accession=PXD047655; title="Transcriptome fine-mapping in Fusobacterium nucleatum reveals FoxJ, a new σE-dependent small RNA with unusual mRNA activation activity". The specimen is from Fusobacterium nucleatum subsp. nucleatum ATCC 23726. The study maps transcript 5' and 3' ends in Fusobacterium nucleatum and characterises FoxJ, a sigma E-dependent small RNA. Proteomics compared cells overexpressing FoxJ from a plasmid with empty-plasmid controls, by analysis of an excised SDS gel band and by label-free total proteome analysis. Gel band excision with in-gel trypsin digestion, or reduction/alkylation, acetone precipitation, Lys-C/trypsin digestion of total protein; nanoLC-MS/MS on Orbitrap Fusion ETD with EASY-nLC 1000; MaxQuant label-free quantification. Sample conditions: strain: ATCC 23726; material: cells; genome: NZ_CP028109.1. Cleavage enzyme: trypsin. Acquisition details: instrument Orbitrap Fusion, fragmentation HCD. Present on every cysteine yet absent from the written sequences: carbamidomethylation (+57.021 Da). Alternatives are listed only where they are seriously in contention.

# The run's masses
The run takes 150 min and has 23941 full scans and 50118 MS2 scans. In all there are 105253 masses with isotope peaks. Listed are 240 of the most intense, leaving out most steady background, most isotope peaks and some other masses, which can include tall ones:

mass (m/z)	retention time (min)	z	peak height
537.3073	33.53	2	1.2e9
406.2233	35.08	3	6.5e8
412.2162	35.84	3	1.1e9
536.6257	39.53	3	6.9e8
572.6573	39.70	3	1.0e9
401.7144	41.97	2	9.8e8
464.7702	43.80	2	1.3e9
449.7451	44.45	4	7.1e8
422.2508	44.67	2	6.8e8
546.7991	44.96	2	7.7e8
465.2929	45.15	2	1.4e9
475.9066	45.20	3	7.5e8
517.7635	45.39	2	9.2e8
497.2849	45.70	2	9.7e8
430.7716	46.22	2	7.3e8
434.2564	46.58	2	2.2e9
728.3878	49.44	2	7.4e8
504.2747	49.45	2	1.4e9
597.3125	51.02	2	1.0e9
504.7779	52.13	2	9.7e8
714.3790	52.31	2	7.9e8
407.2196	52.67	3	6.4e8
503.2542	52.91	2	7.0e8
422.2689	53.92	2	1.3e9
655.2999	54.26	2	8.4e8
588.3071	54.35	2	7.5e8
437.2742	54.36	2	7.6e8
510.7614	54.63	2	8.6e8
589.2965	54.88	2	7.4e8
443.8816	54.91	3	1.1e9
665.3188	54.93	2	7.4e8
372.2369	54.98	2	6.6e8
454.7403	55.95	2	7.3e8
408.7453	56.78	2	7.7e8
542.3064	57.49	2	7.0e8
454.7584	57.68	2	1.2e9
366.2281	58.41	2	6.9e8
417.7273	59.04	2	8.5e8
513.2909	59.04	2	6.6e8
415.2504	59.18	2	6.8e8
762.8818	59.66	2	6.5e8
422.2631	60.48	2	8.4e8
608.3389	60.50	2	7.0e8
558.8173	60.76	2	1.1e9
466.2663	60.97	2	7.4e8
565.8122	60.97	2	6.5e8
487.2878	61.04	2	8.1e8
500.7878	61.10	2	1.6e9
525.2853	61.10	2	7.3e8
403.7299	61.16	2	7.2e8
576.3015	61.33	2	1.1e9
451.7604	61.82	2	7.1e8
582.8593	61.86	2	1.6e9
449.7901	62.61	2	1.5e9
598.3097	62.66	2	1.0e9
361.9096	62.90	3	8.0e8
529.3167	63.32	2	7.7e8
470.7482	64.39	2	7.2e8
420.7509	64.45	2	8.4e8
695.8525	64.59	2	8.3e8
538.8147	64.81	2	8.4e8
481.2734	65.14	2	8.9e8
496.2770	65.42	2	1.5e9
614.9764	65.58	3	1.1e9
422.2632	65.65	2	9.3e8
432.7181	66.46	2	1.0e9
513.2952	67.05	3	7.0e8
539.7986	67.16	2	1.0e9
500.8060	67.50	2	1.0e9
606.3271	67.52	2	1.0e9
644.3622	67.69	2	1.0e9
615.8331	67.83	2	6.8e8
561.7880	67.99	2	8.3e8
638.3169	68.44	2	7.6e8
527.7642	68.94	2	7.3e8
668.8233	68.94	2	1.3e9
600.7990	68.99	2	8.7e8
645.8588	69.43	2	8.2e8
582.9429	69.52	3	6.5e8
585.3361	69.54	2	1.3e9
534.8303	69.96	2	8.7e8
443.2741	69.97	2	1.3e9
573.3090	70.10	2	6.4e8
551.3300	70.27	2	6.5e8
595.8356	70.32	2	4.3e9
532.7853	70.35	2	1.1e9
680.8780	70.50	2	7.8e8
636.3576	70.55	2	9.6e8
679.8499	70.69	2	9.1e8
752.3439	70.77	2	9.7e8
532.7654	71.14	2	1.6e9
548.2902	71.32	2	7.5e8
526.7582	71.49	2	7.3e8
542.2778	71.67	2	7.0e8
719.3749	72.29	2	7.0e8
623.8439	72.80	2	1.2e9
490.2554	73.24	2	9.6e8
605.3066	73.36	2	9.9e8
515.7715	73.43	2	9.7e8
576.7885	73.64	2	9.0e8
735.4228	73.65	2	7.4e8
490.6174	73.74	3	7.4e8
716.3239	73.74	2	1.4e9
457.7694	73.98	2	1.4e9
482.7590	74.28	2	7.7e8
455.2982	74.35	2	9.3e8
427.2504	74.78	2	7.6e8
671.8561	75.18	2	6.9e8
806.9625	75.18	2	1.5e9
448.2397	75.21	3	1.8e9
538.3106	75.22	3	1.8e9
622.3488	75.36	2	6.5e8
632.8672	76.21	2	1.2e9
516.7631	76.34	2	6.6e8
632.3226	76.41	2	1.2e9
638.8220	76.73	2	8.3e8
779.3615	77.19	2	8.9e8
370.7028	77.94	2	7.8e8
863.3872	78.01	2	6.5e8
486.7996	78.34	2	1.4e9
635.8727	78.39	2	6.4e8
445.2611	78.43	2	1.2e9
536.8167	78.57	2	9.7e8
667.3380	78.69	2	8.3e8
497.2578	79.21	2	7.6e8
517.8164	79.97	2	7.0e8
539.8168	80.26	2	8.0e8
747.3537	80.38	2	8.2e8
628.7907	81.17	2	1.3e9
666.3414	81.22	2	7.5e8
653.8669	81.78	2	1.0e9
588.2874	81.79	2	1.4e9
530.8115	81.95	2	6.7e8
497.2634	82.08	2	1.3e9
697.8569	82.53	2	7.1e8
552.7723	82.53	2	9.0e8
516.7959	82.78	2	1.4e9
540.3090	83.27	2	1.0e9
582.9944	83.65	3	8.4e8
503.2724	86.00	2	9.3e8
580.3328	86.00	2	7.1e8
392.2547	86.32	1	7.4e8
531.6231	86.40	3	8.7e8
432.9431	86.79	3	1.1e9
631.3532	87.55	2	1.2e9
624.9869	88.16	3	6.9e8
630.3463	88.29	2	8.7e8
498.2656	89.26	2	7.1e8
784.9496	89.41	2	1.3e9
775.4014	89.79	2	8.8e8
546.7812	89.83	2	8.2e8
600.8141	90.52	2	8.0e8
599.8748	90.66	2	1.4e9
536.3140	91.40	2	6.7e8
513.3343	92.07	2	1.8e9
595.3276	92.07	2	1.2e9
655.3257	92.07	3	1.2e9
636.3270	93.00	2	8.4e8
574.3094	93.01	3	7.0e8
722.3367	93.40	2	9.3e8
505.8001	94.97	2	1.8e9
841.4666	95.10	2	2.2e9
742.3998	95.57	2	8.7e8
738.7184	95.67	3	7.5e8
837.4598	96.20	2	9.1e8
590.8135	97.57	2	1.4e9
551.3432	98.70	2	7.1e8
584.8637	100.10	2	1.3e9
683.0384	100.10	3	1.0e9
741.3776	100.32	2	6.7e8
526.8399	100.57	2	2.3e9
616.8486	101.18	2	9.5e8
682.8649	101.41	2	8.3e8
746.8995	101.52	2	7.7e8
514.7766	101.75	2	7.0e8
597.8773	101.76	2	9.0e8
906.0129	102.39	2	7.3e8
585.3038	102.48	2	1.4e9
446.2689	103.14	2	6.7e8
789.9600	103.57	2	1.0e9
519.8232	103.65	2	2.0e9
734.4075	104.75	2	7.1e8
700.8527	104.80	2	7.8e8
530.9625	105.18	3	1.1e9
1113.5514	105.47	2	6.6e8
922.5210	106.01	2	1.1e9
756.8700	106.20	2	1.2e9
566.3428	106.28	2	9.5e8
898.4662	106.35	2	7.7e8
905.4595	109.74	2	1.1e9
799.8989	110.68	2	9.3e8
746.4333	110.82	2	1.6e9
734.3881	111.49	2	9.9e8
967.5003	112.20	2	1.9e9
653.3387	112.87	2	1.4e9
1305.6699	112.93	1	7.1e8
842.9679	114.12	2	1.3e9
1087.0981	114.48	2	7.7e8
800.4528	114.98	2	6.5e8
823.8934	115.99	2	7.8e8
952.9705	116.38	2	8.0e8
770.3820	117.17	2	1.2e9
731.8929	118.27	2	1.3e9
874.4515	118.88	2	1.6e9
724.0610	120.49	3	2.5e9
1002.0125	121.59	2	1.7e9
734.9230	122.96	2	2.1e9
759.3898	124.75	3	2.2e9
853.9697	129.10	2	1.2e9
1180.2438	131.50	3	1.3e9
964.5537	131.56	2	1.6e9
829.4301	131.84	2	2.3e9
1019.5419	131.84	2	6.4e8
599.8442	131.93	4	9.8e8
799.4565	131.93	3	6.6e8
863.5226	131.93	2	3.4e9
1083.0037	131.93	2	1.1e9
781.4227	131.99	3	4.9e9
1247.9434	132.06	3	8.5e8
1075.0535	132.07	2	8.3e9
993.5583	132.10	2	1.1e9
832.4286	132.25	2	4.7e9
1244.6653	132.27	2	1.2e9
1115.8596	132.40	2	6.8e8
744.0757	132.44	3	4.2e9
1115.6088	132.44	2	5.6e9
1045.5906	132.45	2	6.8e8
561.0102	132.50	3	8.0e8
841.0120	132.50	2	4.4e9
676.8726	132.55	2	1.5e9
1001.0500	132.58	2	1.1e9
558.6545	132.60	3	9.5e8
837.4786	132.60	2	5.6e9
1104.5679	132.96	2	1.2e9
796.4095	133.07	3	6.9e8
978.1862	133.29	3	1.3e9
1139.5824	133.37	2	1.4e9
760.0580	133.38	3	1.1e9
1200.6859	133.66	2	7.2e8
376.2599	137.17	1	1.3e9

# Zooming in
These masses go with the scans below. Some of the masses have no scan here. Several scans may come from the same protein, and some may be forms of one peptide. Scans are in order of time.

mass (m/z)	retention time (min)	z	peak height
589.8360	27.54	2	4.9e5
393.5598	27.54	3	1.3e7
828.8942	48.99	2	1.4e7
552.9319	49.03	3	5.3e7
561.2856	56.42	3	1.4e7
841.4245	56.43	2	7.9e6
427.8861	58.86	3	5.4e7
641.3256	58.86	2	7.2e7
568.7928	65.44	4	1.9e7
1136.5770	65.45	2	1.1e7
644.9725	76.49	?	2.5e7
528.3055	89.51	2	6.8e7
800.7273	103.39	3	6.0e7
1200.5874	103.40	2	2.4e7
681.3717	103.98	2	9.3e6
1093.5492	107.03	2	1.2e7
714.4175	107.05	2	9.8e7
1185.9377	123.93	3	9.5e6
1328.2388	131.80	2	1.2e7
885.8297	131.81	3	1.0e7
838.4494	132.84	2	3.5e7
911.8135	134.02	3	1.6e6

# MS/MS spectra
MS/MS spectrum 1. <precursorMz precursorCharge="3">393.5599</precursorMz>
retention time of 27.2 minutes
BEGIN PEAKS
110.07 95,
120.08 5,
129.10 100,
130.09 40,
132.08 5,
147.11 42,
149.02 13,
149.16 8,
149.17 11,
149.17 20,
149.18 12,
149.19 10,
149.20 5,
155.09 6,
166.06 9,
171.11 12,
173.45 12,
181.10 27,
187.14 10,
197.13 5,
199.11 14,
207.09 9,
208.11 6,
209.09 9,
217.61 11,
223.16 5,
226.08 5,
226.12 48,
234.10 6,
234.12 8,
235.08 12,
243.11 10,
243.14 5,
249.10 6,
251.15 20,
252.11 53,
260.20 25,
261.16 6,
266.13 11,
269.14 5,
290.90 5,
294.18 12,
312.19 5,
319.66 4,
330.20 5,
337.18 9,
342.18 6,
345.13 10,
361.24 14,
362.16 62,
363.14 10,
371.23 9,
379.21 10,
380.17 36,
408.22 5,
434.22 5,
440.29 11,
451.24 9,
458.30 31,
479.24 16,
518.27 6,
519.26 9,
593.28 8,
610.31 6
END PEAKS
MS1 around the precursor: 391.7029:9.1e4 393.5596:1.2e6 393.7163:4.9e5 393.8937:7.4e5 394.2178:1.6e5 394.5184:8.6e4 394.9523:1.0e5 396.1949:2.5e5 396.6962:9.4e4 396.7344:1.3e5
First choice: HNQVNKPTLK (confident)
Protein: Peptidase C26 (HMPREF0397_1539, D5REA4)
What each peak is: 147.11 -> y1, 260.20 -> y2, 361.24 -> y3, 458.30 -> y4, 252.11 -> b2, 380.17 -> b3, 479.24 -> b4, 593.28 -> b5, 129.10 -> y1-H2O, 130.09 -> y1-NH3, 440.29 -> y4-H2O, 234.10 -> b2-H2O, 235.08 -> b2-NH3, 362.16 -> b3-H2O, 363.14 -> b3-NH3, 451.24 -> a4, 171.11 -> PT-CO internal, 181.10 -> PT-H2O internal, 199.11 -> PT internal, 243.11 -> NQ internal, 243.14 -> NK internal, 294.18 -> PTL-H2O internal, 312.19 -> PTL internal, 342.18 -> NQV internal, 110.07 -> Imm-H

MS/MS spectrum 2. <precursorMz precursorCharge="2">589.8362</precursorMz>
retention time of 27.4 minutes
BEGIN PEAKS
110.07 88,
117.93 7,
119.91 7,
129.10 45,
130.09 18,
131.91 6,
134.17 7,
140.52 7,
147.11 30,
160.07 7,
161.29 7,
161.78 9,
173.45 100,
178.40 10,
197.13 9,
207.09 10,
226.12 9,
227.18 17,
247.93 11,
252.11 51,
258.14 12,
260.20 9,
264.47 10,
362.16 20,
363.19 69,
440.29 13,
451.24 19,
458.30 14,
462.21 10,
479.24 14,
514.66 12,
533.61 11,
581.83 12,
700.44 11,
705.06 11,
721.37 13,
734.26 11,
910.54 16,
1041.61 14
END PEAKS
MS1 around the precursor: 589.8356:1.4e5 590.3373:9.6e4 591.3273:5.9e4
The same neutral mass as scan 1, in a different charge state and at about the same time. Recurring here: scan 1's b2, b4, y1, y2 and y4.
First choice: HNQVNKPTLK (confident)
Protein: Peptidase C26 (HMPREF0397_1539, D5REA4)
What each peak is: 147.11 -> y1, 260.20 -> y2, 458.30 -> y4, 700.44 -> y6, 1041.61 -> y9, 252.11 -> b2, 479.24 -> b4, 721.37 -> b6, 129.10 -> y1-H2O, 130.09 -> y1-NH3, 440.29 -> y4-H2O, 910.54 -> y8-NH3, 362.16 -> b3-H2O, 462.21 -> b4-NH3, 451.24 -> b8-H2O^2, 110.07 -> Imm-H

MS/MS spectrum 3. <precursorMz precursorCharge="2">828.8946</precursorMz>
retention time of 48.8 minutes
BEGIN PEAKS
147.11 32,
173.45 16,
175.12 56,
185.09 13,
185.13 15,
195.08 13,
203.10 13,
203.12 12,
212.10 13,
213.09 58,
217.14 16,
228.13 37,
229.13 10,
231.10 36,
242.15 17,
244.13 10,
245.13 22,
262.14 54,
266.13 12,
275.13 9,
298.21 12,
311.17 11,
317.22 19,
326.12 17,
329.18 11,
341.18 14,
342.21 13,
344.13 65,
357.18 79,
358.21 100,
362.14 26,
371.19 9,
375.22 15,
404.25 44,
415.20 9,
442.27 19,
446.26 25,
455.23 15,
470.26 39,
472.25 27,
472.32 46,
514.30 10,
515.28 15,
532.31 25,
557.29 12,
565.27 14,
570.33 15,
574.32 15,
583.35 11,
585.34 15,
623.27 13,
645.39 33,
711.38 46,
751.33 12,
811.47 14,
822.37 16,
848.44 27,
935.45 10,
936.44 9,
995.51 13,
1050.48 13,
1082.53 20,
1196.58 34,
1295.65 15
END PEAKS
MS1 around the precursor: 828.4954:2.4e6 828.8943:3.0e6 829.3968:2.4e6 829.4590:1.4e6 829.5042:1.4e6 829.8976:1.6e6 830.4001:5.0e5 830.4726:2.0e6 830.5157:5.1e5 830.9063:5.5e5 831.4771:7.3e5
First choice: ETMVNSFHHQAIDK (fairly confident); or ETMVNSFHHQALDK (doubtful)
Protein: Peptidase C26 (HMPREF0397_1539, D5REA4)
What each peak is under the best match: 147.11 -> y1, 262.14 -> y2, 375.22 -> y3, 446.26 -> y4, 574.32 -> y5, 711.38 -> y6, 848.44 -> y7, 995.51 -> y8, 1082.53 -> y9, 1196.58 -> y10, 1295.65 -> y11, 231.10 -> b2, 362.14 -> b3, 244.13 -> y2-H2O, 557.29 -> y5-NH3, 213.09 -> b2-H2O, 344.13 -> b3-H2O, 203.10 -> a2

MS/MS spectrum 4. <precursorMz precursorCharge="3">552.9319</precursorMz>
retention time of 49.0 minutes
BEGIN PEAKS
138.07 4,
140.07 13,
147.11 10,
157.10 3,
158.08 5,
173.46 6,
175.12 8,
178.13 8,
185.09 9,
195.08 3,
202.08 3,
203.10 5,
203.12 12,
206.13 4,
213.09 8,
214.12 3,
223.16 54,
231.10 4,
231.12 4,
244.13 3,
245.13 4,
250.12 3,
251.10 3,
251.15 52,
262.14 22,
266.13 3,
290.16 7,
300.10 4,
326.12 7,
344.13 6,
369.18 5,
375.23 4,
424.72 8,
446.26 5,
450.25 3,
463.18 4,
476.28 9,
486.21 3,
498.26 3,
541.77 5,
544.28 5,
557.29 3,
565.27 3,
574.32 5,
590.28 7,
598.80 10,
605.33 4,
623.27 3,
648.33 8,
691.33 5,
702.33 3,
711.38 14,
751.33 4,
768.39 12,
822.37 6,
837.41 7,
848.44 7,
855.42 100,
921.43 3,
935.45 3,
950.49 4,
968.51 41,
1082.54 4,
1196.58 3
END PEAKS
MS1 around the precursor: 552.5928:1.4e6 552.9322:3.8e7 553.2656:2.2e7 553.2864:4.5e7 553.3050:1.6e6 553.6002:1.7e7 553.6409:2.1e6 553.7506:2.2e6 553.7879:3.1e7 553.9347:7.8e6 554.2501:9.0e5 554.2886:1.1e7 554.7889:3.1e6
The same neutral mass as scan 3, in a different charge state and at about the same time. Shared peaks include scan 3's y2, y3, y4, y5, y6, y7, y9 and y10.
First choice: ETMVNSFHHQAIDK (fairly confident); or ETMVNSFHHQALDK (doubtful)
Protein: Peptidase C26 (HMPREF0397_1539, D5REA4)
What each peak is under the best match: 147.11 -> y1, 262.14 -> y2, 375.23 -> y3, 446.26 -> y4, 574.32 -> y5, 711.38 -> y6, 848.44 -> y7, 424.72 -> y7^2, 498.26 -> y8^2, 1082.54 -> y9, 541.77 -> y9^2, 1196.58 -> y10, 598.80 -> y10^2, 648.33 -> y11^2, 231.10 -> b2, 244.13 -> y2-H2O, 557.29 -> y5-NH3, 590.28 -> y10-NH3^2, 213.09 -> b2-H2O, 344.13 -> b3-H2O, 203.10 -> a2, 450.25 -> HQAI internal, 486.21 -> NSFH internal
Probable co-eluting peptide: HLSYETISR (2+, m/z 553.29): 175.12 -> y1, 251.15 -> b2, 476.28 -> y4, 605.33 -> y5, 768.39 -> y6, 855.42 -> y7, 968.51 -> y8

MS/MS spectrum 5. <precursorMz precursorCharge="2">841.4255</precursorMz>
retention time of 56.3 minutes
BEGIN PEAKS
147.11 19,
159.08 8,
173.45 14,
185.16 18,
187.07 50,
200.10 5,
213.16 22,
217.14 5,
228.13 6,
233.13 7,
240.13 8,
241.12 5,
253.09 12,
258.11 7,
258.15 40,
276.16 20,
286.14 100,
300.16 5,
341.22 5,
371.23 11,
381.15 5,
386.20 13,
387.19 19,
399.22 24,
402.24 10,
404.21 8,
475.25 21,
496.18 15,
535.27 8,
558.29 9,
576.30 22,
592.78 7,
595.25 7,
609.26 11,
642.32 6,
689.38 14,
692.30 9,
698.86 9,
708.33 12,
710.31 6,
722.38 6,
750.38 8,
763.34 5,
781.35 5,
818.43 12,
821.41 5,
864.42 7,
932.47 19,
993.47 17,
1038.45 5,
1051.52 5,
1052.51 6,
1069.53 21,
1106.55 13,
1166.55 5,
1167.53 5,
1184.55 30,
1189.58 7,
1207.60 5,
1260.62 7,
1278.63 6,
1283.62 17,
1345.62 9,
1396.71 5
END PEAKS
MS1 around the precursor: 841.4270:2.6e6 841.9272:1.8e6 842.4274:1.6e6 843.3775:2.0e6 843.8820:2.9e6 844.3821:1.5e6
First choice: GEVLVDHNELTAQEK (confident)
Protein: AbgT transporter family (ydaH, D5RD76)
What each peak is: 147.11 -> y1, 276.16 -> y2, 404.21 -> y3, 475.25 -> y4, 576.30 -> y5, 689.38 -> y6, 818.43 -> y7, 932.47 -> y8, 1069.53 -> y9, 535.27 -> y9^2, 1184.55 -> y10, 592.78 -> y10^2, 1283.62 -> y11, 642.32 -> y11^2, 1396.71 -> y12, 698.86 -> y12^2, 187.07 -> b2, 286.14 -> b3, 399.22 -> b4, 750.38 -> b7, 864.42 -> b8, 993.47 -> b9, 1106.55 -> b10, 1207.60 -> b11, 1278.63 -> b12, 386.20 -> y3-H2O, 387.19 -> y3-NH3, 558.29 -> y5-H2O, 1051.52 -> y9-H2O, 1052.51 -> y9-NH3, 1166.55 -> y10-H2O, 1167.53 -> y10-NH3, 1189.58 -> b11-H2O, 1260.62 -> b12-H2O, 159.08 -> a2, 258.15 -> a3, 371.23 -> a4, 722.38 -> a7, 185.16 -> VL-CO internal, 200.10 -> AQ internal, 213.16 -> VL internal, 253.09 -> DH internal, 258.11 -> QE internal, 381.15 -> HNE internal, 496.18 -> DHNE internal

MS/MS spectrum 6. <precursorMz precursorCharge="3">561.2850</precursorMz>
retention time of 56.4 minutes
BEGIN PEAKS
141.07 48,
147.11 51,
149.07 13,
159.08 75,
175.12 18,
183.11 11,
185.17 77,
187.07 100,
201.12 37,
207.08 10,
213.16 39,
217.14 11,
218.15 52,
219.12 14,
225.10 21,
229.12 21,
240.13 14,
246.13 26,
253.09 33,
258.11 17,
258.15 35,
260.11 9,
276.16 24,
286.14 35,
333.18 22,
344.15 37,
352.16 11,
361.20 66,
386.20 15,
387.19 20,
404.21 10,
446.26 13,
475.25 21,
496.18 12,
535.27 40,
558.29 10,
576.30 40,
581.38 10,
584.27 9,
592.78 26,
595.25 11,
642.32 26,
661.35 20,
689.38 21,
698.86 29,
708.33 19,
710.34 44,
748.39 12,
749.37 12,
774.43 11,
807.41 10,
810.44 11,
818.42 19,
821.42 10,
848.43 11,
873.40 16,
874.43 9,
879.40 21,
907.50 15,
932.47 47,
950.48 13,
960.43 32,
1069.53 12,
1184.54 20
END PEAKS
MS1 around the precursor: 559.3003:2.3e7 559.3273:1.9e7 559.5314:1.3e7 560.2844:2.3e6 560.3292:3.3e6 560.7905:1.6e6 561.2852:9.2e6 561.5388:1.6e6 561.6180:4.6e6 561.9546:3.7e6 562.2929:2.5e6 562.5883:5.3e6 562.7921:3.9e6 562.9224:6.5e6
The same neutral mass as scan 5, at another charge and at about the same time. The peaks in common include that scan's y6, y7, y8, y9, y9^2, y10^2, y11^2 and y12^2.
First choice: GEVLVDHNELTAQEK (confident)
Protein: AbgT transporter family (ydaH, D5RD76)
What each peak is: 147.11 -> y1, 276.16 -> y2, 404.21 -> y3, 475.25 -> y4, 576.30 -> y5, 689.38 -> y6, 818.42 -> y7, 932.47 -> y8, 1069.53 -> y9, 535.27 -> y9^2, 592.78 -> y10^2, 642.32 -> y11^2, 698.86 -> y12^2, 748.39 -> y13^2, 187.07 -> b2, 286.14 -> b3, 386.20 -> y3-H2O, 387.19 -> y3-NH3, 558.29 -> y5-H2O, 584.27 -> y10-NH3^2, 159.08 -> a2, 258.15 -> a3, 185.17 -> VL-CO internal, 201.12 -> EV-CO internal, 213.16 -> VL internal, 225.10 -> DH-CO internal, 229.12 -> EV internal, 253.09 -> DH internal, 258.11 -> QE internal, 352.16 -> VDH internal, 496.18 -> DHNE internal

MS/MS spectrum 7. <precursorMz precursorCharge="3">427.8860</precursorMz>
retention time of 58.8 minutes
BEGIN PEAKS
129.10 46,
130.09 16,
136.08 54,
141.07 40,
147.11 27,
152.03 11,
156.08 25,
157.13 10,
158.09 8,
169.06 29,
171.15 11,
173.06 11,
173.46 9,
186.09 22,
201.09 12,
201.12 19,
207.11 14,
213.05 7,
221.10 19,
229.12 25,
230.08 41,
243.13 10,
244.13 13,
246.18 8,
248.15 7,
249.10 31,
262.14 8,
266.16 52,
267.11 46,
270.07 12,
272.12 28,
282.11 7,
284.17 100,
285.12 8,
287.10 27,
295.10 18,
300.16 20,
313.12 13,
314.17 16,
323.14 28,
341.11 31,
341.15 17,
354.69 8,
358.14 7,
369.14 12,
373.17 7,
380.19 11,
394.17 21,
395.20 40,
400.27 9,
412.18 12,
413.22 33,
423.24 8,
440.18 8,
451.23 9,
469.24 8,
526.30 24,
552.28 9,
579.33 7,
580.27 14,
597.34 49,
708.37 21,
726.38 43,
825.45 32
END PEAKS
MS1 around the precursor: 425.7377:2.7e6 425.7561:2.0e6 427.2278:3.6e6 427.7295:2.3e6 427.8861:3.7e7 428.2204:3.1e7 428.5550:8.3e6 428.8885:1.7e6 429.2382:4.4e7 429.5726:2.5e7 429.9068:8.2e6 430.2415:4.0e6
First choice: ANDGVVEAIEHK (confident)
Protein: Peptidase C26 (HMPREF0397_1539, D5REA4)
What each peak is: 147.11 -> y1, 284.17 -> y2, 413.22 -> y3, 207.11 -> y3^2, 526.30 -> y4, 597.34 -> y5, 726.38 -> y6, 825.45 -> y7, 186.09 -> b2, 358.14 -> b4, 129.10 -> y1-H2O, 130.09 -> y1-NH3, 266.16 -> y2-H2O, 395.20 -> y3-H2O, 579.33 -> y5-H2O, 708.37 -> y6-H2O, 354.69 -> y6-H2O^2, 169.06 -> b2-NH3, 341.11 -> b4-NH3, 440.18 -> b5-NH3, 158.09 -> a2, 272.12 -> DGV internal, 287.10 -> NDG internal, 300.16 -> VEA internal, 314.17 -> EAI internal, 380.19 -> IEH internal, 451.23 -> AIEH internal

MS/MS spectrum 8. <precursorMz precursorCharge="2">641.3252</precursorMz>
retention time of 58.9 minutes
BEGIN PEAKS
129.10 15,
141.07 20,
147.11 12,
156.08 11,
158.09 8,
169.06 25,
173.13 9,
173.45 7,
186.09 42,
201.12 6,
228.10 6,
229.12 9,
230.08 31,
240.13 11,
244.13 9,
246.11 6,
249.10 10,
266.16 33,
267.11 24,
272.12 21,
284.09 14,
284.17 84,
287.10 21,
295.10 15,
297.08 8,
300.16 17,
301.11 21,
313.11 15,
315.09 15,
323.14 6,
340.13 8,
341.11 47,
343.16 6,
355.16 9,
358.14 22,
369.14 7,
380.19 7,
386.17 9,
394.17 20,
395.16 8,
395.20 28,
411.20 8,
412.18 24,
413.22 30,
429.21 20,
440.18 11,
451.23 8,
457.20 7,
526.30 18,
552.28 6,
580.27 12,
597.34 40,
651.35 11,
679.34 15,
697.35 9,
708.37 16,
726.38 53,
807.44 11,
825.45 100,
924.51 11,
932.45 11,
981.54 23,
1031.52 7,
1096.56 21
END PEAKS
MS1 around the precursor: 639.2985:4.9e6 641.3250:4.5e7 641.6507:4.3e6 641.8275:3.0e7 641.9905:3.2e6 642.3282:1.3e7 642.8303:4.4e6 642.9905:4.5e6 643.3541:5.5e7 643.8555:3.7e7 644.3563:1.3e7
Same neutral mass as scan 7, at another charge and at about the same time. The peaks in common include scan 7's b4, y1, y2, y3, y4, y5, y6 and y7.
First choice: ANDGVVEAIEHK (confident)
Protein: Peptidase C26 (HMPREF0397_1539, D5REA4)
What each peak is: 147.11 -> y1, 284.17 -> y2, 413.22 -> y3, 526.30 -> y4, 597.34 -> y5, 726.38 -> y6, 825.45 -> y7, 924.51 -> y8, 981.54 -> y9, 1096.56 -> y10, 186.09 -> b2, 301.11 -> b3, 358.14 -> b4, 457.20 -> b5, 129.10 -> y1-H2O, 266.16 -> y2-H2O, 395.20 -> y3-H2O, 708.37 -> y6-H2O, 807.44 -> y7-H2O, 169.06 -> b2-NH3, 284.09 -> b3-NH3, 340.13 -> b4-H2O, 341.11 -> b4-NH3, 440.18 -> b5-NH3, 158.09 -> a2, 429.21 -> a5, 201.12 -> VE-CO internal, 229.12 -> VE internal, 230.08 -> ND internal, 249.10 -> EH-H2O internal, 267.11 -> EH internal, 272.12 -> DGV internal, 287.10 -> NDG internal, 300.16 -> VEA internal, 380.19 -> IEH internal, 386.17 -> NDGV internal, 451.23 -> AIEH internal

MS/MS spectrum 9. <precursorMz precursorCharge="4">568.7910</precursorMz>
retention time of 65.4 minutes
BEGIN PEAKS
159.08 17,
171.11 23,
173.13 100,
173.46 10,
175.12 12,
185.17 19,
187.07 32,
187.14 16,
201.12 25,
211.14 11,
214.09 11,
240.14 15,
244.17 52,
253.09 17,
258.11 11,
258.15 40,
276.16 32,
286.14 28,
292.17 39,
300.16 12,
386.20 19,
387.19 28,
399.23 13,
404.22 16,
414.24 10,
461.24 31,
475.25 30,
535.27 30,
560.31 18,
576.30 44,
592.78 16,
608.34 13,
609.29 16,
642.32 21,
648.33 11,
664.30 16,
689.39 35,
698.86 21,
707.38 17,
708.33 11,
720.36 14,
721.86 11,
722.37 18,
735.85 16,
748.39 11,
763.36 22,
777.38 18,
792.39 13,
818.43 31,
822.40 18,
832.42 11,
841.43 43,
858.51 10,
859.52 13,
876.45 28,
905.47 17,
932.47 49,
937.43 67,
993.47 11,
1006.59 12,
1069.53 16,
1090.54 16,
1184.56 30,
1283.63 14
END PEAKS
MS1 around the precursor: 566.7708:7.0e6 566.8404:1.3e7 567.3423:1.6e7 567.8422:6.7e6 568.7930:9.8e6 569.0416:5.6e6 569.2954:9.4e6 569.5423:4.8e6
Relative to scan 5, the neutral mass is about 590.30 Da heavier. Shared peaks include that scan's y8, y9, y9^2, y10, y10^2, y11, y11^2 and y12^2. Moved by the same mass: scan 5's b2 to 777.38 (b7 here), b3 to 876.45 (b8 here).
First choice: LGEYKGEVLVDHNELTAQEK (confident)
Protein: AbgT transporter family (ydaH, D5RD76)
What each peak is: 276.16 -> y2, 404.22 -> y3, 475.25 -> y4, 576.30 -> y5, 689.39 -> y6, 818.43 -> y7, 932.47 -> y8, 1069.53 -> y9, 535.27 -> y9^2, 1184.56 -> y10, 592.78 -> y10^2, 1283.63 -> y11, 642.32 -> y11^2, 698.86 -> y12^2, 748.39 -> y13^2, 841.43 -> y15^2, 905.47 -> y16^2, 720.36 -> y19^3, 171.11 -> b2, 300.16 -> b3, 777.38 -> b7, 876.45 -> b8, 792.39 -> b14^2, 258.15 -> y2-H2O, 386.20 -> y3-H2O, 387.19 -> y3-NH3, 832.42 -> y15-H2O^2, 159.08 -> GE-CO internal, 187.07 -> GE internal, 253.09 -> DH internal, 258.11 -> QE internal, 286.14 -> GEV internal, 292.17 -> YK internal, 399.23 -> GEVL internal, 414.24 -> KGEV internal

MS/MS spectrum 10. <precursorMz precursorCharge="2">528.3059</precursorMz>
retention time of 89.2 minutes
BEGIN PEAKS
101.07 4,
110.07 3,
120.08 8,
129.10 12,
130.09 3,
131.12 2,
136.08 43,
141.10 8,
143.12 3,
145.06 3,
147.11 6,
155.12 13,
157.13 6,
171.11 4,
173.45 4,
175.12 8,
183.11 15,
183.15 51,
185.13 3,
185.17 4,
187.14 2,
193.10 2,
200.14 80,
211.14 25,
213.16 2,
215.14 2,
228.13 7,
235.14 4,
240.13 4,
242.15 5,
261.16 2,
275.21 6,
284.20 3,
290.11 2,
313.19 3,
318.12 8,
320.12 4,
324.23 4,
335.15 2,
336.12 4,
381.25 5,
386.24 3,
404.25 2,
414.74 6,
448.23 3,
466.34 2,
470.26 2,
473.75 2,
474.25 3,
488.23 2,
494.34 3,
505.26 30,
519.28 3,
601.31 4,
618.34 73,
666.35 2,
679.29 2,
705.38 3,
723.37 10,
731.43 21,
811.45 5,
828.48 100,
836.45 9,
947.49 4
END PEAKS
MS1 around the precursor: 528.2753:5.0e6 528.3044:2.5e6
First choice: NIPILGICR (fairly confident); or NIPIIGICR (doubtful)
Protein: Peptidase C26 (HMPREF0397_1539, D5REA4)
What each peak is under the best match: 175.12 -> y1, 335.15 -> y2, 448.23 -> y3, 505.26 -> y4, 618.34 -> y5, 731.43 -> y6, 828.48 -> y7, 414.74 -> y7^2, 228.13 -> b2, 318.12 -> y2-NH3, 488.23 -> y4-NH3, 601.31 -> y5-NH3, 811.45 -> y7-NH3, 200.14 -> a2, 143.12 -> LG-CO internal, 171.11 -> LG internal, 183.15 -> IP-CO internal, 211.14 -> IP internal, 284.20 -> ILG internal, 324.23 -> IPI internal, 381.25 -> PILG internal, 494.34 -> PILGI internal

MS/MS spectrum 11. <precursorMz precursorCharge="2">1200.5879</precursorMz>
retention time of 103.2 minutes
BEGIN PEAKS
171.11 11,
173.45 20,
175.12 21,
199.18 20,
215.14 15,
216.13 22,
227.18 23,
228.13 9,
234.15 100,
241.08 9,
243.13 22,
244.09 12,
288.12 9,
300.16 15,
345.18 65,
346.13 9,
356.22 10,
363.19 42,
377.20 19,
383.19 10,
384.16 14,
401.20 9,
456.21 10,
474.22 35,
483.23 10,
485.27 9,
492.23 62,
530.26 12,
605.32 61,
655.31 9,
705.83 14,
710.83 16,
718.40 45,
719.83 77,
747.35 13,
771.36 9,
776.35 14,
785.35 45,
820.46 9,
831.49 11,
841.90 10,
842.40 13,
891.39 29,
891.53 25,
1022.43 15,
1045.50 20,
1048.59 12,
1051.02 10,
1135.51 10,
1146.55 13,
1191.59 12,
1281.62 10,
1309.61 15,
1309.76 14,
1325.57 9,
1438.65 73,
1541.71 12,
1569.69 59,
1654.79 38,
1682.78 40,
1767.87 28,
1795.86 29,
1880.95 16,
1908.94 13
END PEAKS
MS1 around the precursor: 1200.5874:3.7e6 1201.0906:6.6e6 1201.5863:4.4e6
First choice: LGETFPERDTYEMILLEESK (fairly confident); or IGETFPERDTYEMILLEESK (doubtful)
Protein: Peptidase C26 (HMPREF0397_1539, D5REA4)
What each peak is under the best match: 234.15 -> y2, 363.19 -> y3, 492.23 -> y4, 605.32 -> y5, 718.40 -> y6, 831.49 -> y7, 1051.02 -> y17^2, 171.11 -> b2, 300.16 -> b3, 401.20 -> b4, 1045.50 -> b9, 1146.55 -> b10, 1309.61 -> b11, 655.31 -> b11^2, 1438.65 -> b12, 719.83 -> b12^2, 1569.69 -> b13, 785.35 -> b13^2, 1682.78 -> b14, 841.90 -> b14^2, 1795.86 -> b15, 1908.94 -> b16, 216.13 -> y2-H2O, 345.18 -> y3-H2O, 474.22 -> y4-H2O, 383.19 -> b4-H2O, 530.26 -> b5-H2O, 710.83 -> b12-H2O^2, 776.35 -> b13-H2O^2, 1281.62 -> a11, 1541.71 -> a13, 1654.79 -> a14, 1767.87 -> a15, 1880.95 -> a16, 1191.59 -> precursor-H2O^2, 199.18 -> IL-CO internal, 215.14 -> LE-CO internal, 227.18 -> IL internal, 243.13 -> LE internal, 288.12 -> GET internal, 346.13 -> EES internal, 356.22 -> LLE internal, 842.40 -> b14^2+i

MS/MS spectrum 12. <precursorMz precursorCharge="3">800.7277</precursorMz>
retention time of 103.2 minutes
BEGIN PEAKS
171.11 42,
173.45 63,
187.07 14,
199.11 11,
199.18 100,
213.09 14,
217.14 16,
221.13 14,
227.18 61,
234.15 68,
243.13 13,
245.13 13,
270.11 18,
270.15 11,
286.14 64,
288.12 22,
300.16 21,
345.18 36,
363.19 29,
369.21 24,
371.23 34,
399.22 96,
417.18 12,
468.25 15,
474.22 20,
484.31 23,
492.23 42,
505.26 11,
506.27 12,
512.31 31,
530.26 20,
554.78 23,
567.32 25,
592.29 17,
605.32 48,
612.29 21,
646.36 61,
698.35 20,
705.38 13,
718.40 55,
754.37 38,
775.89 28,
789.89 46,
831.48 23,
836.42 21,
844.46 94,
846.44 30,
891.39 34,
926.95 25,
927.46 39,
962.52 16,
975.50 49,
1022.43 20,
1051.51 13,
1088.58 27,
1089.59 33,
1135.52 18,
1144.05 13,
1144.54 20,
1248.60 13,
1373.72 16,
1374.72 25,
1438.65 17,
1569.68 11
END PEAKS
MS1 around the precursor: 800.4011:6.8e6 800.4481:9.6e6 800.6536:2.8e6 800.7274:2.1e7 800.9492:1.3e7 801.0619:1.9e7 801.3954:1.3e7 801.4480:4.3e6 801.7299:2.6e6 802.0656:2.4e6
Same neutral mass as scan 11, in a different charge state and at about the same time. The peaks in common include that scan's b12, b13, y2, y3, y4, y5, y6 and y7.
First choice: LGETFPERDTYEMILLEESK (fairly confident); or IGETFPERDTYEMILLEESK (doubtful)
Protein: Peptidase C26 (HMPREF0397_1539, D5REA4)
What each peak is under the best match: 234.15 -> y2, 363.19 -> y3, 492.23 -> y4, 605.32 -> y5, 718.40 -> y6, 831.48 -> y7, 962.52 -> y8, 926.95 -> y15^2, 1144.05 -> y19^2, 171.11 -> b2, 300.16 -> b3, 1438.65 -> b12, 1569.68 -> b13, 345.18 -> y3-H2O, 474.22 -> y4-H2O, 530.26 -> b5-H2O, 270.11 -> GET-H2O internal, 288.12 -> GET internal, 927.46 -> y15^2+i, 1144.54 -> y19^2+i
Probable co-eluting peptide: IIGDIIMPTPTAVMK (2+, m/z 800.45): 227.18 -> b2, 399.22 -> b4, 512.31 -> b5, 646.36 -> y6, 844.46 -> y8, 975.50 -> y9, 1088.58 -> y10, 1373.72 -> y13

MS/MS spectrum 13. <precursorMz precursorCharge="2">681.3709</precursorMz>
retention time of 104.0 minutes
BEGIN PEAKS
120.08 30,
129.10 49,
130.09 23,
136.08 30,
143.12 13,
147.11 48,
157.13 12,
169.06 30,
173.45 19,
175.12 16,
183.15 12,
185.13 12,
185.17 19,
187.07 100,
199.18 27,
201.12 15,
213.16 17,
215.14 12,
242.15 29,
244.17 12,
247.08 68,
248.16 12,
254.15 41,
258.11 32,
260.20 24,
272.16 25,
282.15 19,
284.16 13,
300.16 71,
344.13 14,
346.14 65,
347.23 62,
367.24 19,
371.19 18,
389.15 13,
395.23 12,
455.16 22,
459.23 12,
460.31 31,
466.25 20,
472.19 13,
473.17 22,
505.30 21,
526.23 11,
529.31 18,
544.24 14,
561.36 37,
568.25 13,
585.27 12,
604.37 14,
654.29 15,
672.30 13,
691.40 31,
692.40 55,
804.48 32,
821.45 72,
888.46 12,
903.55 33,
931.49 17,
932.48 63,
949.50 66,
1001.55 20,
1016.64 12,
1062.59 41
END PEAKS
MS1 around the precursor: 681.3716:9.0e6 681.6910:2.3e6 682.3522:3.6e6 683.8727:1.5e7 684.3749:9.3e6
First choice: EGIIQEMTLSIK (confident)
Protein: AbgT transporter family (ydaH, D5RD76)
What each peak is: 147.11 -> y1, 260.20 -> y2, 347.23 -> y3, 460.31 -> y4, 561.36 -> y5, 692.40 -> y6, 821.45 -> y7, 949.50 -> y8, 1062.59 -> y9, 187.07 -> b2, 300.16 -> b3, 129.10 -> y1-H2O, 130.09 -> y1-NH3, 931.49 -> y8-H2O, 932.48 -> y8-NH3, 466.25 -> y8-H2O^2, 169.06 -> b2-H2O, 282.15 -> b3-H2O, 395.23 -> b4-H2O, 272.16 -> a3, 201.12 -> LS internal, 215.14 -> TL internal, 242.15 -> IQ internal, 258.11 -> QE internal, 371.19 -> IQE internal, 389.15 -> QEM internal
Probable co-eluting peptide: MDVIVISVGSLTK (2+, m/z 681.39): 247.08 -> b2, 248.16 -> y2, 346.14 -> b3, 459.23 -> b4, 505.30 -> y5, 604.37 -> y6, 691.40 -> y7, 804.48 -> y8, 903.55 -> y9, 1016.64 -> y10

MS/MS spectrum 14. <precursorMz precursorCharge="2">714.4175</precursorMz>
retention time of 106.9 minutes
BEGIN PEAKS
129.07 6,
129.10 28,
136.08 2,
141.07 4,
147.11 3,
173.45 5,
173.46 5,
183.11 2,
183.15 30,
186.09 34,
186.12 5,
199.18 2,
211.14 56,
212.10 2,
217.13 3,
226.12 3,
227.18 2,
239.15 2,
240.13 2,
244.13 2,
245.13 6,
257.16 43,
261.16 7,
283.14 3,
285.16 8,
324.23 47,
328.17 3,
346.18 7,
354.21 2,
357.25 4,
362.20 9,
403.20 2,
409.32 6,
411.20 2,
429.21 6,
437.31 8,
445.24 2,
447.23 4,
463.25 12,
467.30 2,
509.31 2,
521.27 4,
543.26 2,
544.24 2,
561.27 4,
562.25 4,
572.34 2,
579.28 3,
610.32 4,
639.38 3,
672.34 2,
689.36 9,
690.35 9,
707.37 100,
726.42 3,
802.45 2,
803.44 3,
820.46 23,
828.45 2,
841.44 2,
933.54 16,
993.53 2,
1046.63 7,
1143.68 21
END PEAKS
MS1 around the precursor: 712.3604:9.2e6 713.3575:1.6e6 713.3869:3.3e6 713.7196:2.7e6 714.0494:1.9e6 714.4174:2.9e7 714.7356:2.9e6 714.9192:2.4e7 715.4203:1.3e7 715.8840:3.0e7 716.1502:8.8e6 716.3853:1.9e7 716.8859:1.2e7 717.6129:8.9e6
First choice: AGGVPLIIPFTTNK (confident)
Protein: Peptidase C26 (HMPREF0397_1539, D5REA4)
What each peak is: 147.11 -> y1, 261.16 -> y2, 362.20 -> y3, 463.25 -> y4, 610.32 -> y5, 707.37 -> y6, 820.46 -> y7, 933.54 -> y8, 1046.63 -> y9, 1143.68 -> y10, 572.34 -> y10^2, 129.07 -> b2, 186.09 -> b3, 285.16 -> b4, 129.10 -> y1-H2O, 244.13 -> y2-NH3, 445.24 -> y4-H2O, 689.36 -> y6-H2O, 690.35 -> y6-NH3, 802.45 -> y7-H2O, 803.44 -> y7-NH3, 257.16 -> a4, 183.15 -> PL-CO internal, 199.18 -> LI-CO internal, 211.14 -> PL internal, 217.13 -> PF-CO internal, 227.18 -> LI internal, 245.13 -> PF internal, 324.23 -> PLI internal, 328.17 -> PFT-H2O internal, 346.18 -> PFT internal, 437.31 -> PLII internal, 447.23 -> PFTT internal, 561.27 -> PFTTN internal

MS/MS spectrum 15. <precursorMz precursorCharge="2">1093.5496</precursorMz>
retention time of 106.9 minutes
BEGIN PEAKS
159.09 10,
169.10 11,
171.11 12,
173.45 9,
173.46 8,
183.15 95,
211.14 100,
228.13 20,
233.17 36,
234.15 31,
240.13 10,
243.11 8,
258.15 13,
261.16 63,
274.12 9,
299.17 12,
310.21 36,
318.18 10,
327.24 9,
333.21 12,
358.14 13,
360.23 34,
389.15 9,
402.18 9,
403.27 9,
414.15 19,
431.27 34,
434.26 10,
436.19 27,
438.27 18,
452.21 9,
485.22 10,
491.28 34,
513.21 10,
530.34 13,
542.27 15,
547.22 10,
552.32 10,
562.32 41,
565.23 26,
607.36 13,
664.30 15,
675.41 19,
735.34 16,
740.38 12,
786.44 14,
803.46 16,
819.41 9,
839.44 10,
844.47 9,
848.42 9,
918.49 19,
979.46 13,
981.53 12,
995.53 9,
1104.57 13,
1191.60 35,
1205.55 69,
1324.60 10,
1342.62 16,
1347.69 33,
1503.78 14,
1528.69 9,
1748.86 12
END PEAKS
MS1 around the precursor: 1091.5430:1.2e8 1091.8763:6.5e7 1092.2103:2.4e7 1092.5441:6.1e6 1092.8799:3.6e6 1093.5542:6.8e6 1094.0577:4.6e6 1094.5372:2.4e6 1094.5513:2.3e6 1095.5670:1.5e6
First choice: FLVAVQWHPEMLAVECEK (fairly confident)
Protein: Peptidase C26 (HMPREF0397_1539, D5REA4)
What each peak is: 436.19 -> y3, 565.23 -> y4, 664.30 -> y5, 735.34 -> y6, 848.42 -> y7, 979.46 -> y8, 1205.55 -> y10, 1342.62 -> y11, 1528.69 -> y12, 261.16 -> b2, 360.23 -> b3, 431.27 -> b4, 530.34 -> b5, 844.47 -> b7, 981.53 -> b8, 258.15 -> y2-H2O, 547.22 -> y4-H2O, 1324.60 -> y11-H2O, 233.17 -> a2, 403.27 -> a4, 299.17 -> AVQ internal, 358.14 -> PEM internal, 389.15 -> VEC internal, 452.21 -> QWH internal, 542.27 -> PEMLA internal, 159.09 -> Imm-W

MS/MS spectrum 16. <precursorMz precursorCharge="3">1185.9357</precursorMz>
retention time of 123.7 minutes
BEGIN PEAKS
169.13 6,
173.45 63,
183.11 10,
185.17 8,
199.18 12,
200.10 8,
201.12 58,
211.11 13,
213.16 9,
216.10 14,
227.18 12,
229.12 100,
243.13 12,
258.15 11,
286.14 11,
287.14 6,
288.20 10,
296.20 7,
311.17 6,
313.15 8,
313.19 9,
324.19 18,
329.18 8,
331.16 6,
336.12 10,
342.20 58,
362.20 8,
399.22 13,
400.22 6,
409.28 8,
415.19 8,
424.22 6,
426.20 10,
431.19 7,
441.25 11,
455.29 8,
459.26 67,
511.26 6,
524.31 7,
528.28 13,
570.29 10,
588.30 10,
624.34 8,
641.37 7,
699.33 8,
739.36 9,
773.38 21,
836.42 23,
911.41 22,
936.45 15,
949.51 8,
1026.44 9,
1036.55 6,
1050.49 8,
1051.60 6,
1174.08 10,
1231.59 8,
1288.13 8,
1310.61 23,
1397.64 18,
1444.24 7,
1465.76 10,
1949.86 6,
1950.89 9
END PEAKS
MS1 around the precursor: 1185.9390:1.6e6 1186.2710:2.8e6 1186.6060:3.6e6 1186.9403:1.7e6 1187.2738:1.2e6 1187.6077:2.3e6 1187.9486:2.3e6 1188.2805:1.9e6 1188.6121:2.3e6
First choice: EVIISQAQLIDGLILSGGHDVSPYNYGQEPSQK (fairly confident)
Protein: Peptidase C26 (HMPREF0397_1539, D5REA4)
What each peak is: 362.20 -> y3, 459.26 -> y4, 588.30 -> y5, 773.38 -> y7, 936.45 -> y8, 1050.49 -> y9, 1310.61 -> y11, 1397.64 -> y12, 699.33 -> y12^2, 1949.86 -> y18, 229.12 -> b2, 342.20 -> b3, 455.29 -> b4, 258.15 -> y2-NH3, 441.25 -> y4-H2O, 570.29 -> y5-H2O, 286.14 -> y5-NH3^2, 211.11 -> b2-H2O, 324.19 -> b3-H2O, 524.31 -> b5-H2O, 201.12 -> a2, 185.17 -> VI-CO internal, 199.18 -> II-CO internal, 200.10 -> QA internal, 213.16 -> VI internal, 216.10 -> SQ internal, 227.18 -> II internal, 287.14 -> SQA internal, 311.17 -> ISQ-H2O internal, 313.15 -> PSQ internal, 313.19 -> AQL internal, 329.18 -> ISQ internal, 399.22 -> LIDG internal, 400.22 -> ISQA internal, 415.19 -> SQAQ internal

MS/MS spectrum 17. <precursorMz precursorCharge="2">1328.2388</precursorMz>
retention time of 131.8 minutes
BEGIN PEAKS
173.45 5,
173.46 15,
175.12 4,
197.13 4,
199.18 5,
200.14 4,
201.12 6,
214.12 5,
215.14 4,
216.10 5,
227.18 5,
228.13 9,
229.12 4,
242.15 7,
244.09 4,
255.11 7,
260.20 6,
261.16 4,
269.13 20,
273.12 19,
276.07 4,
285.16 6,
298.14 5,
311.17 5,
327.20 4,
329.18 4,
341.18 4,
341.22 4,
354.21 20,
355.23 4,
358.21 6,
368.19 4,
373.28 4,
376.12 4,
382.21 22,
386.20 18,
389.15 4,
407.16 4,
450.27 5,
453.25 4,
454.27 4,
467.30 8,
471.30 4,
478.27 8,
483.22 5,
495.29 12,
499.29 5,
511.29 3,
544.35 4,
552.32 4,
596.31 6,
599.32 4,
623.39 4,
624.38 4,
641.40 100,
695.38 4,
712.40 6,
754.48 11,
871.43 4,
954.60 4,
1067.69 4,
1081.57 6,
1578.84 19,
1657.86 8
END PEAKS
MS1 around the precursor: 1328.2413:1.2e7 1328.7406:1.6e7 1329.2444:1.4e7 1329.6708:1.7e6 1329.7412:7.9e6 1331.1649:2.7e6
First choice: GSQLINVAAGGTLYQDLSLIPGNILK (fairly confident)
Protein: Peptidase C26 (HMPREF0397_1539, D5REA4)
What each peak is: 260.20 -> y2, 373.28 -> y3, 544.35 -> y5, 641.40 -> y6, 754.48 -> y7, 954.60 -> y9, 1067.69 -> y10, 273.12 -> b3, 386.20 -> b4, 499.29 -> b5, 712.40 -> b7, 624.38 -> y6-NH3, 255.11 -> b3-H2O, 368.19 -> b4-H2O, 596.31 -> b6-NH3, 695.38 -> b7-NH3, 358.21 -> a4, 471.30 -> a5, 216.10 -> GGT internal, 242.15 -> VAA internal, 269.13 -> PGN internal, 285.16 -> NVA internal, 311.17 -> SQL-H2O internal, 327.20 -> INV internal, 329.18 -> SQL internal, 341.22 -> LIN internal, 355.23 -> QLI internal, 382.21 -> IPGN internal, 407.16 -> YQD internal, 495.29 -> PGNIL internal

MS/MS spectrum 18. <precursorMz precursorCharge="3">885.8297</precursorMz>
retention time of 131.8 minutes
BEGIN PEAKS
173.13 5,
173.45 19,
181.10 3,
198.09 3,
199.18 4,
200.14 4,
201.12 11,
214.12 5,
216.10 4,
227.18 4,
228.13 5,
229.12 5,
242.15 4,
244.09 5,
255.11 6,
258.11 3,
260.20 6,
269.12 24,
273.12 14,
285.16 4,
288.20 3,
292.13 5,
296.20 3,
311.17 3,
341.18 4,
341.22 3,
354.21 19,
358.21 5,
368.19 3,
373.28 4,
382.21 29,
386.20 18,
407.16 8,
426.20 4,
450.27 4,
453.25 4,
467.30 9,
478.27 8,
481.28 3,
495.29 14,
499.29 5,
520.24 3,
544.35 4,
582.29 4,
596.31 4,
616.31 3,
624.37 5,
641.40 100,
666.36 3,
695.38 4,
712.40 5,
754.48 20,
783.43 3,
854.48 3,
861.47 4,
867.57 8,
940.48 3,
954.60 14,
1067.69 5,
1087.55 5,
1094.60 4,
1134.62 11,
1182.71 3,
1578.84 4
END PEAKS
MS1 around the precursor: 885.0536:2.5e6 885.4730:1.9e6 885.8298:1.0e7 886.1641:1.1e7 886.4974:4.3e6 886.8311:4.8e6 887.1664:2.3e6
Same neutral mass as scan 17, in a different charge state and at about the same time. Shared peaks include that scan's b7, y2, y3, y5, y6, y7, y9 and y10.
First choice: GSQLINVAAGGTLYQDLSLIPGNILK (confident)
Protein: Peptidase C26 (HMPREF0397_1539, D5REA4)
What each peak is: 260.20 -> y2, 373.28 -> y3, 544.35 -> y5, 641.40 -> y6, 754.48 -> y7, 867.57 -> y8, 954.60 -> y9, 1067.69 -> y10, 1182.71 -> y11, 273.12 -> b3, 386.20 -> b4, 499.29 -> b5, 712.40 -> b7, 783.43 -> b8, 854.48 -> b9, 624.37 -> y6-NH3, 255.11 -> b3-H2O, 368.19 -> b4-H2O, 481.28 -> b5-H2O, 596.31 -> b6-NH3, 695.38 -> b7-NH3, 358.21 -> a4, 173.13 -> LS-CO internal, 198.09 -> SQ-H2O internal, 199.18 -> LI-CO internal, 200.14 -> IN-CO internal, 201.12 -> LS internal, 214.12 -> NV internal, 216.10 -> SQ internal, 227.18 -> LI internal, 228.13 -> IN internal, 229.12 -> DL internal, 242.15 -> QL internal, 244.09 -> QD internal, 269.12 -> PGN internal, 285.16 -> NVA internal, 292.13 -> YQ internal, 341.22 -> LIN internal, 382.21 -> IPGN internal, 407.16 -> YQD internal, 495.29 -> PGNIL internal, 520.24 -> LYQD internal

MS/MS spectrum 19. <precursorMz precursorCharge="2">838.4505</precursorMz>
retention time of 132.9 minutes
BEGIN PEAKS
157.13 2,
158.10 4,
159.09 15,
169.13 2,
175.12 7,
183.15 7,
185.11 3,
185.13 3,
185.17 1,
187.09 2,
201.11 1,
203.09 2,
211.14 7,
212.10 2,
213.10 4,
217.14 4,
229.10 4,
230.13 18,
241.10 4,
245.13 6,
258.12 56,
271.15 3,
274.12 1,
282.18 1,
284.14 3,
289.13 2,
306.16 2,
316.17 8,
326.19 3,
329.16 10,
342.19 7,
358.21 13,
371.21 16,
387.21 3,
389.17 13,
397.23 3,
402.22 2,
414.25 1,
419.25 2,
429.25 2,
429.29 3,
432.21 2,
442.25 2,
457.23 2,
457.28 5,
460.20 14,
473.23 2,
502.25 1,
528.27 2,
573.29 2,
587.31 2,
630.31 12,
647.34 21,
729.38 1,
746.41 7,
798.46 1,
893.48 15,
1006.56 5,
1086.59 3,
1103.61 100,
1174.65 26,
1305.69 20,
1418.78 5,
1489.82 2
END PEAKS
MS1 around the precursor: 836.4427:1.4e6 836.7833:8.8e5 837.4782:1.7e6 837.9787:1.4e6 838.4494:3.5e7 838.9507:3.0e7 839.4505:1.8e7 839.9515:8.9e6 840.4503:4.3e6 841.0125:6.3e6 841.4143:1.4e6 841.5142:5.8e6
First choice: WAIMAPIFVPMLMR (confident)
Protein: AbgT transporter family (ydaH, D5RD76)
What each peak is: 175.12 -> y1, 306.16 -> y2, 419.25 -> y3, 647.34 -> y5, 746.41 -> y6, 893.48 -> y7, 1006.56 -> y8, 1103.61 -> y9, 1174.65 -> y10, 1305.69 -> y11, 1418.78 -> y12, 1489.82 -> y13, 258.12 -> b2, 371.21 -> b3, 502.25 -> b4, 573.29 -> b5, 289.13 -> y2-NH3, 402.22 -> y3-NH3, 630.31 -> y5-NH3, 729.38 -> y6-NH3, 1086.59 -> y9-NH3, 230.13 -> a2, 157.13 -> AI-CO internal, 183.15 -> PI-CO internal, 185.13 -> AI internal, 201.11 -> PM-CO internal, 203.09 -> MA internal, 211.14 -> PI internal, 217.14 -> IM-CO internal, 229.10 -> PM internal, 245.13 -> IM internal, 282.18 -> API internal, 316.17 -> AIM internal, 342.19 -> PML internal, 358.21 -> PIF internal, 387.21 -> AIMA internal, 429.25 -> APIF internal, 457.28 -> PIFV internal, 473.23 -> PMLM internal, 159.09 -> Imm-W

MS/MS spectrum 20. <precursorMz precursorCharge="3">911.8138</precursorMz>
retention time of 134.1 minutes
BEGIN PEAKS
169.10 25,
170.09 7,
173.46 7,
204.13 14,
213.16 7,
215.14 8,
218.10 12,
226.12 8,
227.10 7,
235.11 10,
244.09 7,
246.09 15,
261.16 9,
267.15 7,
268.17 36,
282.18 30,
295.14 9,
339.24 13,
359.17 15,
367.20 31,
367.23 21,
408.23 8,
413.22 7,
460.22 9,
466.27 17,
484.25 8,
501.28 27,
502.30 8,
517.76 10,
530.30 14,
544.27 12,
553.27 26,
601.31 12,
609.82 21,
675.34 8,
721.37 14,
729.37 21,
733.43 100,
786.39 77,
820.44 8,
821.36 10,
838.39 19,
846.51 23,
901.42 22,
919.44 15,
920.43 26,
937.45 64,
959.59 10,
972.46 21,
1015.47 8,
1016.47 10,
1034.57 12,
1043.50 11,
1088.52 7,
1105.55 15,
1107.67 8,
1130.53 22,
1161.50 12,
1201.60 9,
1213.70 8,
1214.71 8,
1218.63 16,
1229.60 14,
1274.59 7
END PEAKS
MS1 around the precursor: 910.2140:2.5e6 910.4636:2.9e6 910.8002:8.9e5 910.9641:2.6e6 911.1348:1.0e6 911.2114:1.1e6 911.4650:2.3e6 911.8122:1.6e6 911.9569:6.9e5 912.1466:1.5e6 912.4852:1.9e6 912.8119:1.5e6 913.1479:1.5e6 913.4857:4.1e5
First choice: QWTHDGLVPALMMFFLIPGIVYGK (confident)
Protein: AbgT transporter family (ydaH, D5RD76)
What each peak is: 204.13 -> y2, 367.20 -> y3, 466.27 -> y4, 733.43 -> y7, 846.51 -> y8, 959.59 -> y9, 838.39 -> b7, 937.45 -> b8, 517.76 -> b9^2, 1105.55 -> b10, 553.27 -> b10^2, 1218.63 -> b11, 609.82 -> b11^2, 675.34 -> b12^2, 821.36 -> b7-NH3, 919.44 -> b8-H2O, 920.43 -> b8-NH3, 460.22 -> b8-H2O^2, 1088.52 -> b10-NH3, 544.27 -> b10-H2O^2, 1201.60 -> b11-NH3, 169.10 -> PA internal, 213.16 -> LV internal, 261.16 -> FL internal, 267.15 -> FF-CO internal, 268.17 -> VPA internal, 282.18 -> PAL internal, 295.14 -> FF internal, 367.23 -> GLVP internal, 408.23 -> FFL internal, 413.22 -> PALM internal, 530.30 -> PGIVY internal

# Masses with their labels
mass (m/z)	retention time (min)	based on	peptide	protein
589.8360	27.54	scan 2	HNQVNKPTLK	Peptidase C26 (D5REA4)
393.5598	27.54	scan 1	HNQVNKPTLK	Peptidase C26 (D5REA4)
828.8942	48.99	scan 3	ETMVNSFHHQAIDK	Peptidase C26 (D5REA4)
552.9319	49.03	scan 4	ETMVNSFHHQAIDK	Peptidase C26 (D5REA4)
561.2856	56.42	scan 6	GEVLVDHNELTAQEK	ydaH
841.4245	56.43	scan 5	GEVLVDHNELTAQEK	ydaH
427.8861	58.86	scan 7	ANDGVVEAIEHK	Peptidase C26 (D5REA4)
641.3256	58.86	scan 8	ANDGVVEAIEHK	Peptidase C26 (D5REA4)
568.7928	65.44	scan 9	LGEYKGEVLVDHNELTAQEK	ydaH
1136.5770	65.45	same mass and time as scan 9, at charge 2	LGEYKGEVLVDHNELTAQEK	ydaH
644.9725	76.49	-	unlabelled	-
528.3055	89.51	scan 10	NIPILGICR	Peptidase C26 (D5REA4)
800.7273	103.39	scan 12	LGETFPERDTYEMILLEESK	Peptidase C26 (D5REA4)
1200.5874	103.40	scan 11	LGETFPERDTYEMILLEESK	Peptidase C26 (D5REA4)
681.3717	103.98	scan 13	EGIIQEMTLSIK	ydaH
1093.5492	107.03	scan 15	FLVAVQWHPEMLAVECEK	Peptidase C26 (D5REA4)
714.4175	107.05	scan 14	AGGVPLIIPFTTNK	Peptidase C26 (D5REA4)
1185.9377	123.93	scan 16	EVIISQAQLIDGLILSGGHDVSPYNYGQEPSQK	Peptidase C26 (D5REA4)
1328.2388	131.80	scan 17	GSQLINVAAGGTLYQDLSLIPGNILK	Peptidase C26 (D5REA4)
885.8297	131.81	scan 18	GSQLINVAAGGTLYQDLSLIPGNILK	Peptidase C26 (D5REA4)
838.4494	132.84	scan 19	WAIMAPIFVPMLMR	ydaH
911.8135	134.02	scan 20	QWTHDGLVPALMMFFLIPGIVYGK	ydaH

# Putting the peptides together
- Scans 1, 2, 3, 4, 7, 8, 10, 11, 12, 14, 15, 16, 17 and 18: 9 peptides of Peptidase C26 (HMPREF0397_1539, D5REA4). These scans cover residues 40-106, 109-153, 172-185, 196-207 and 211-228 of its 243 residues.
- Scans 5, 6, 9, 13, 19 and 20: 5 peptides of AbgT transporter family (ydaH, D5RD76). These scans cover residues 60-71, 245-264, 300-323 and 411-424 of its 512 residues.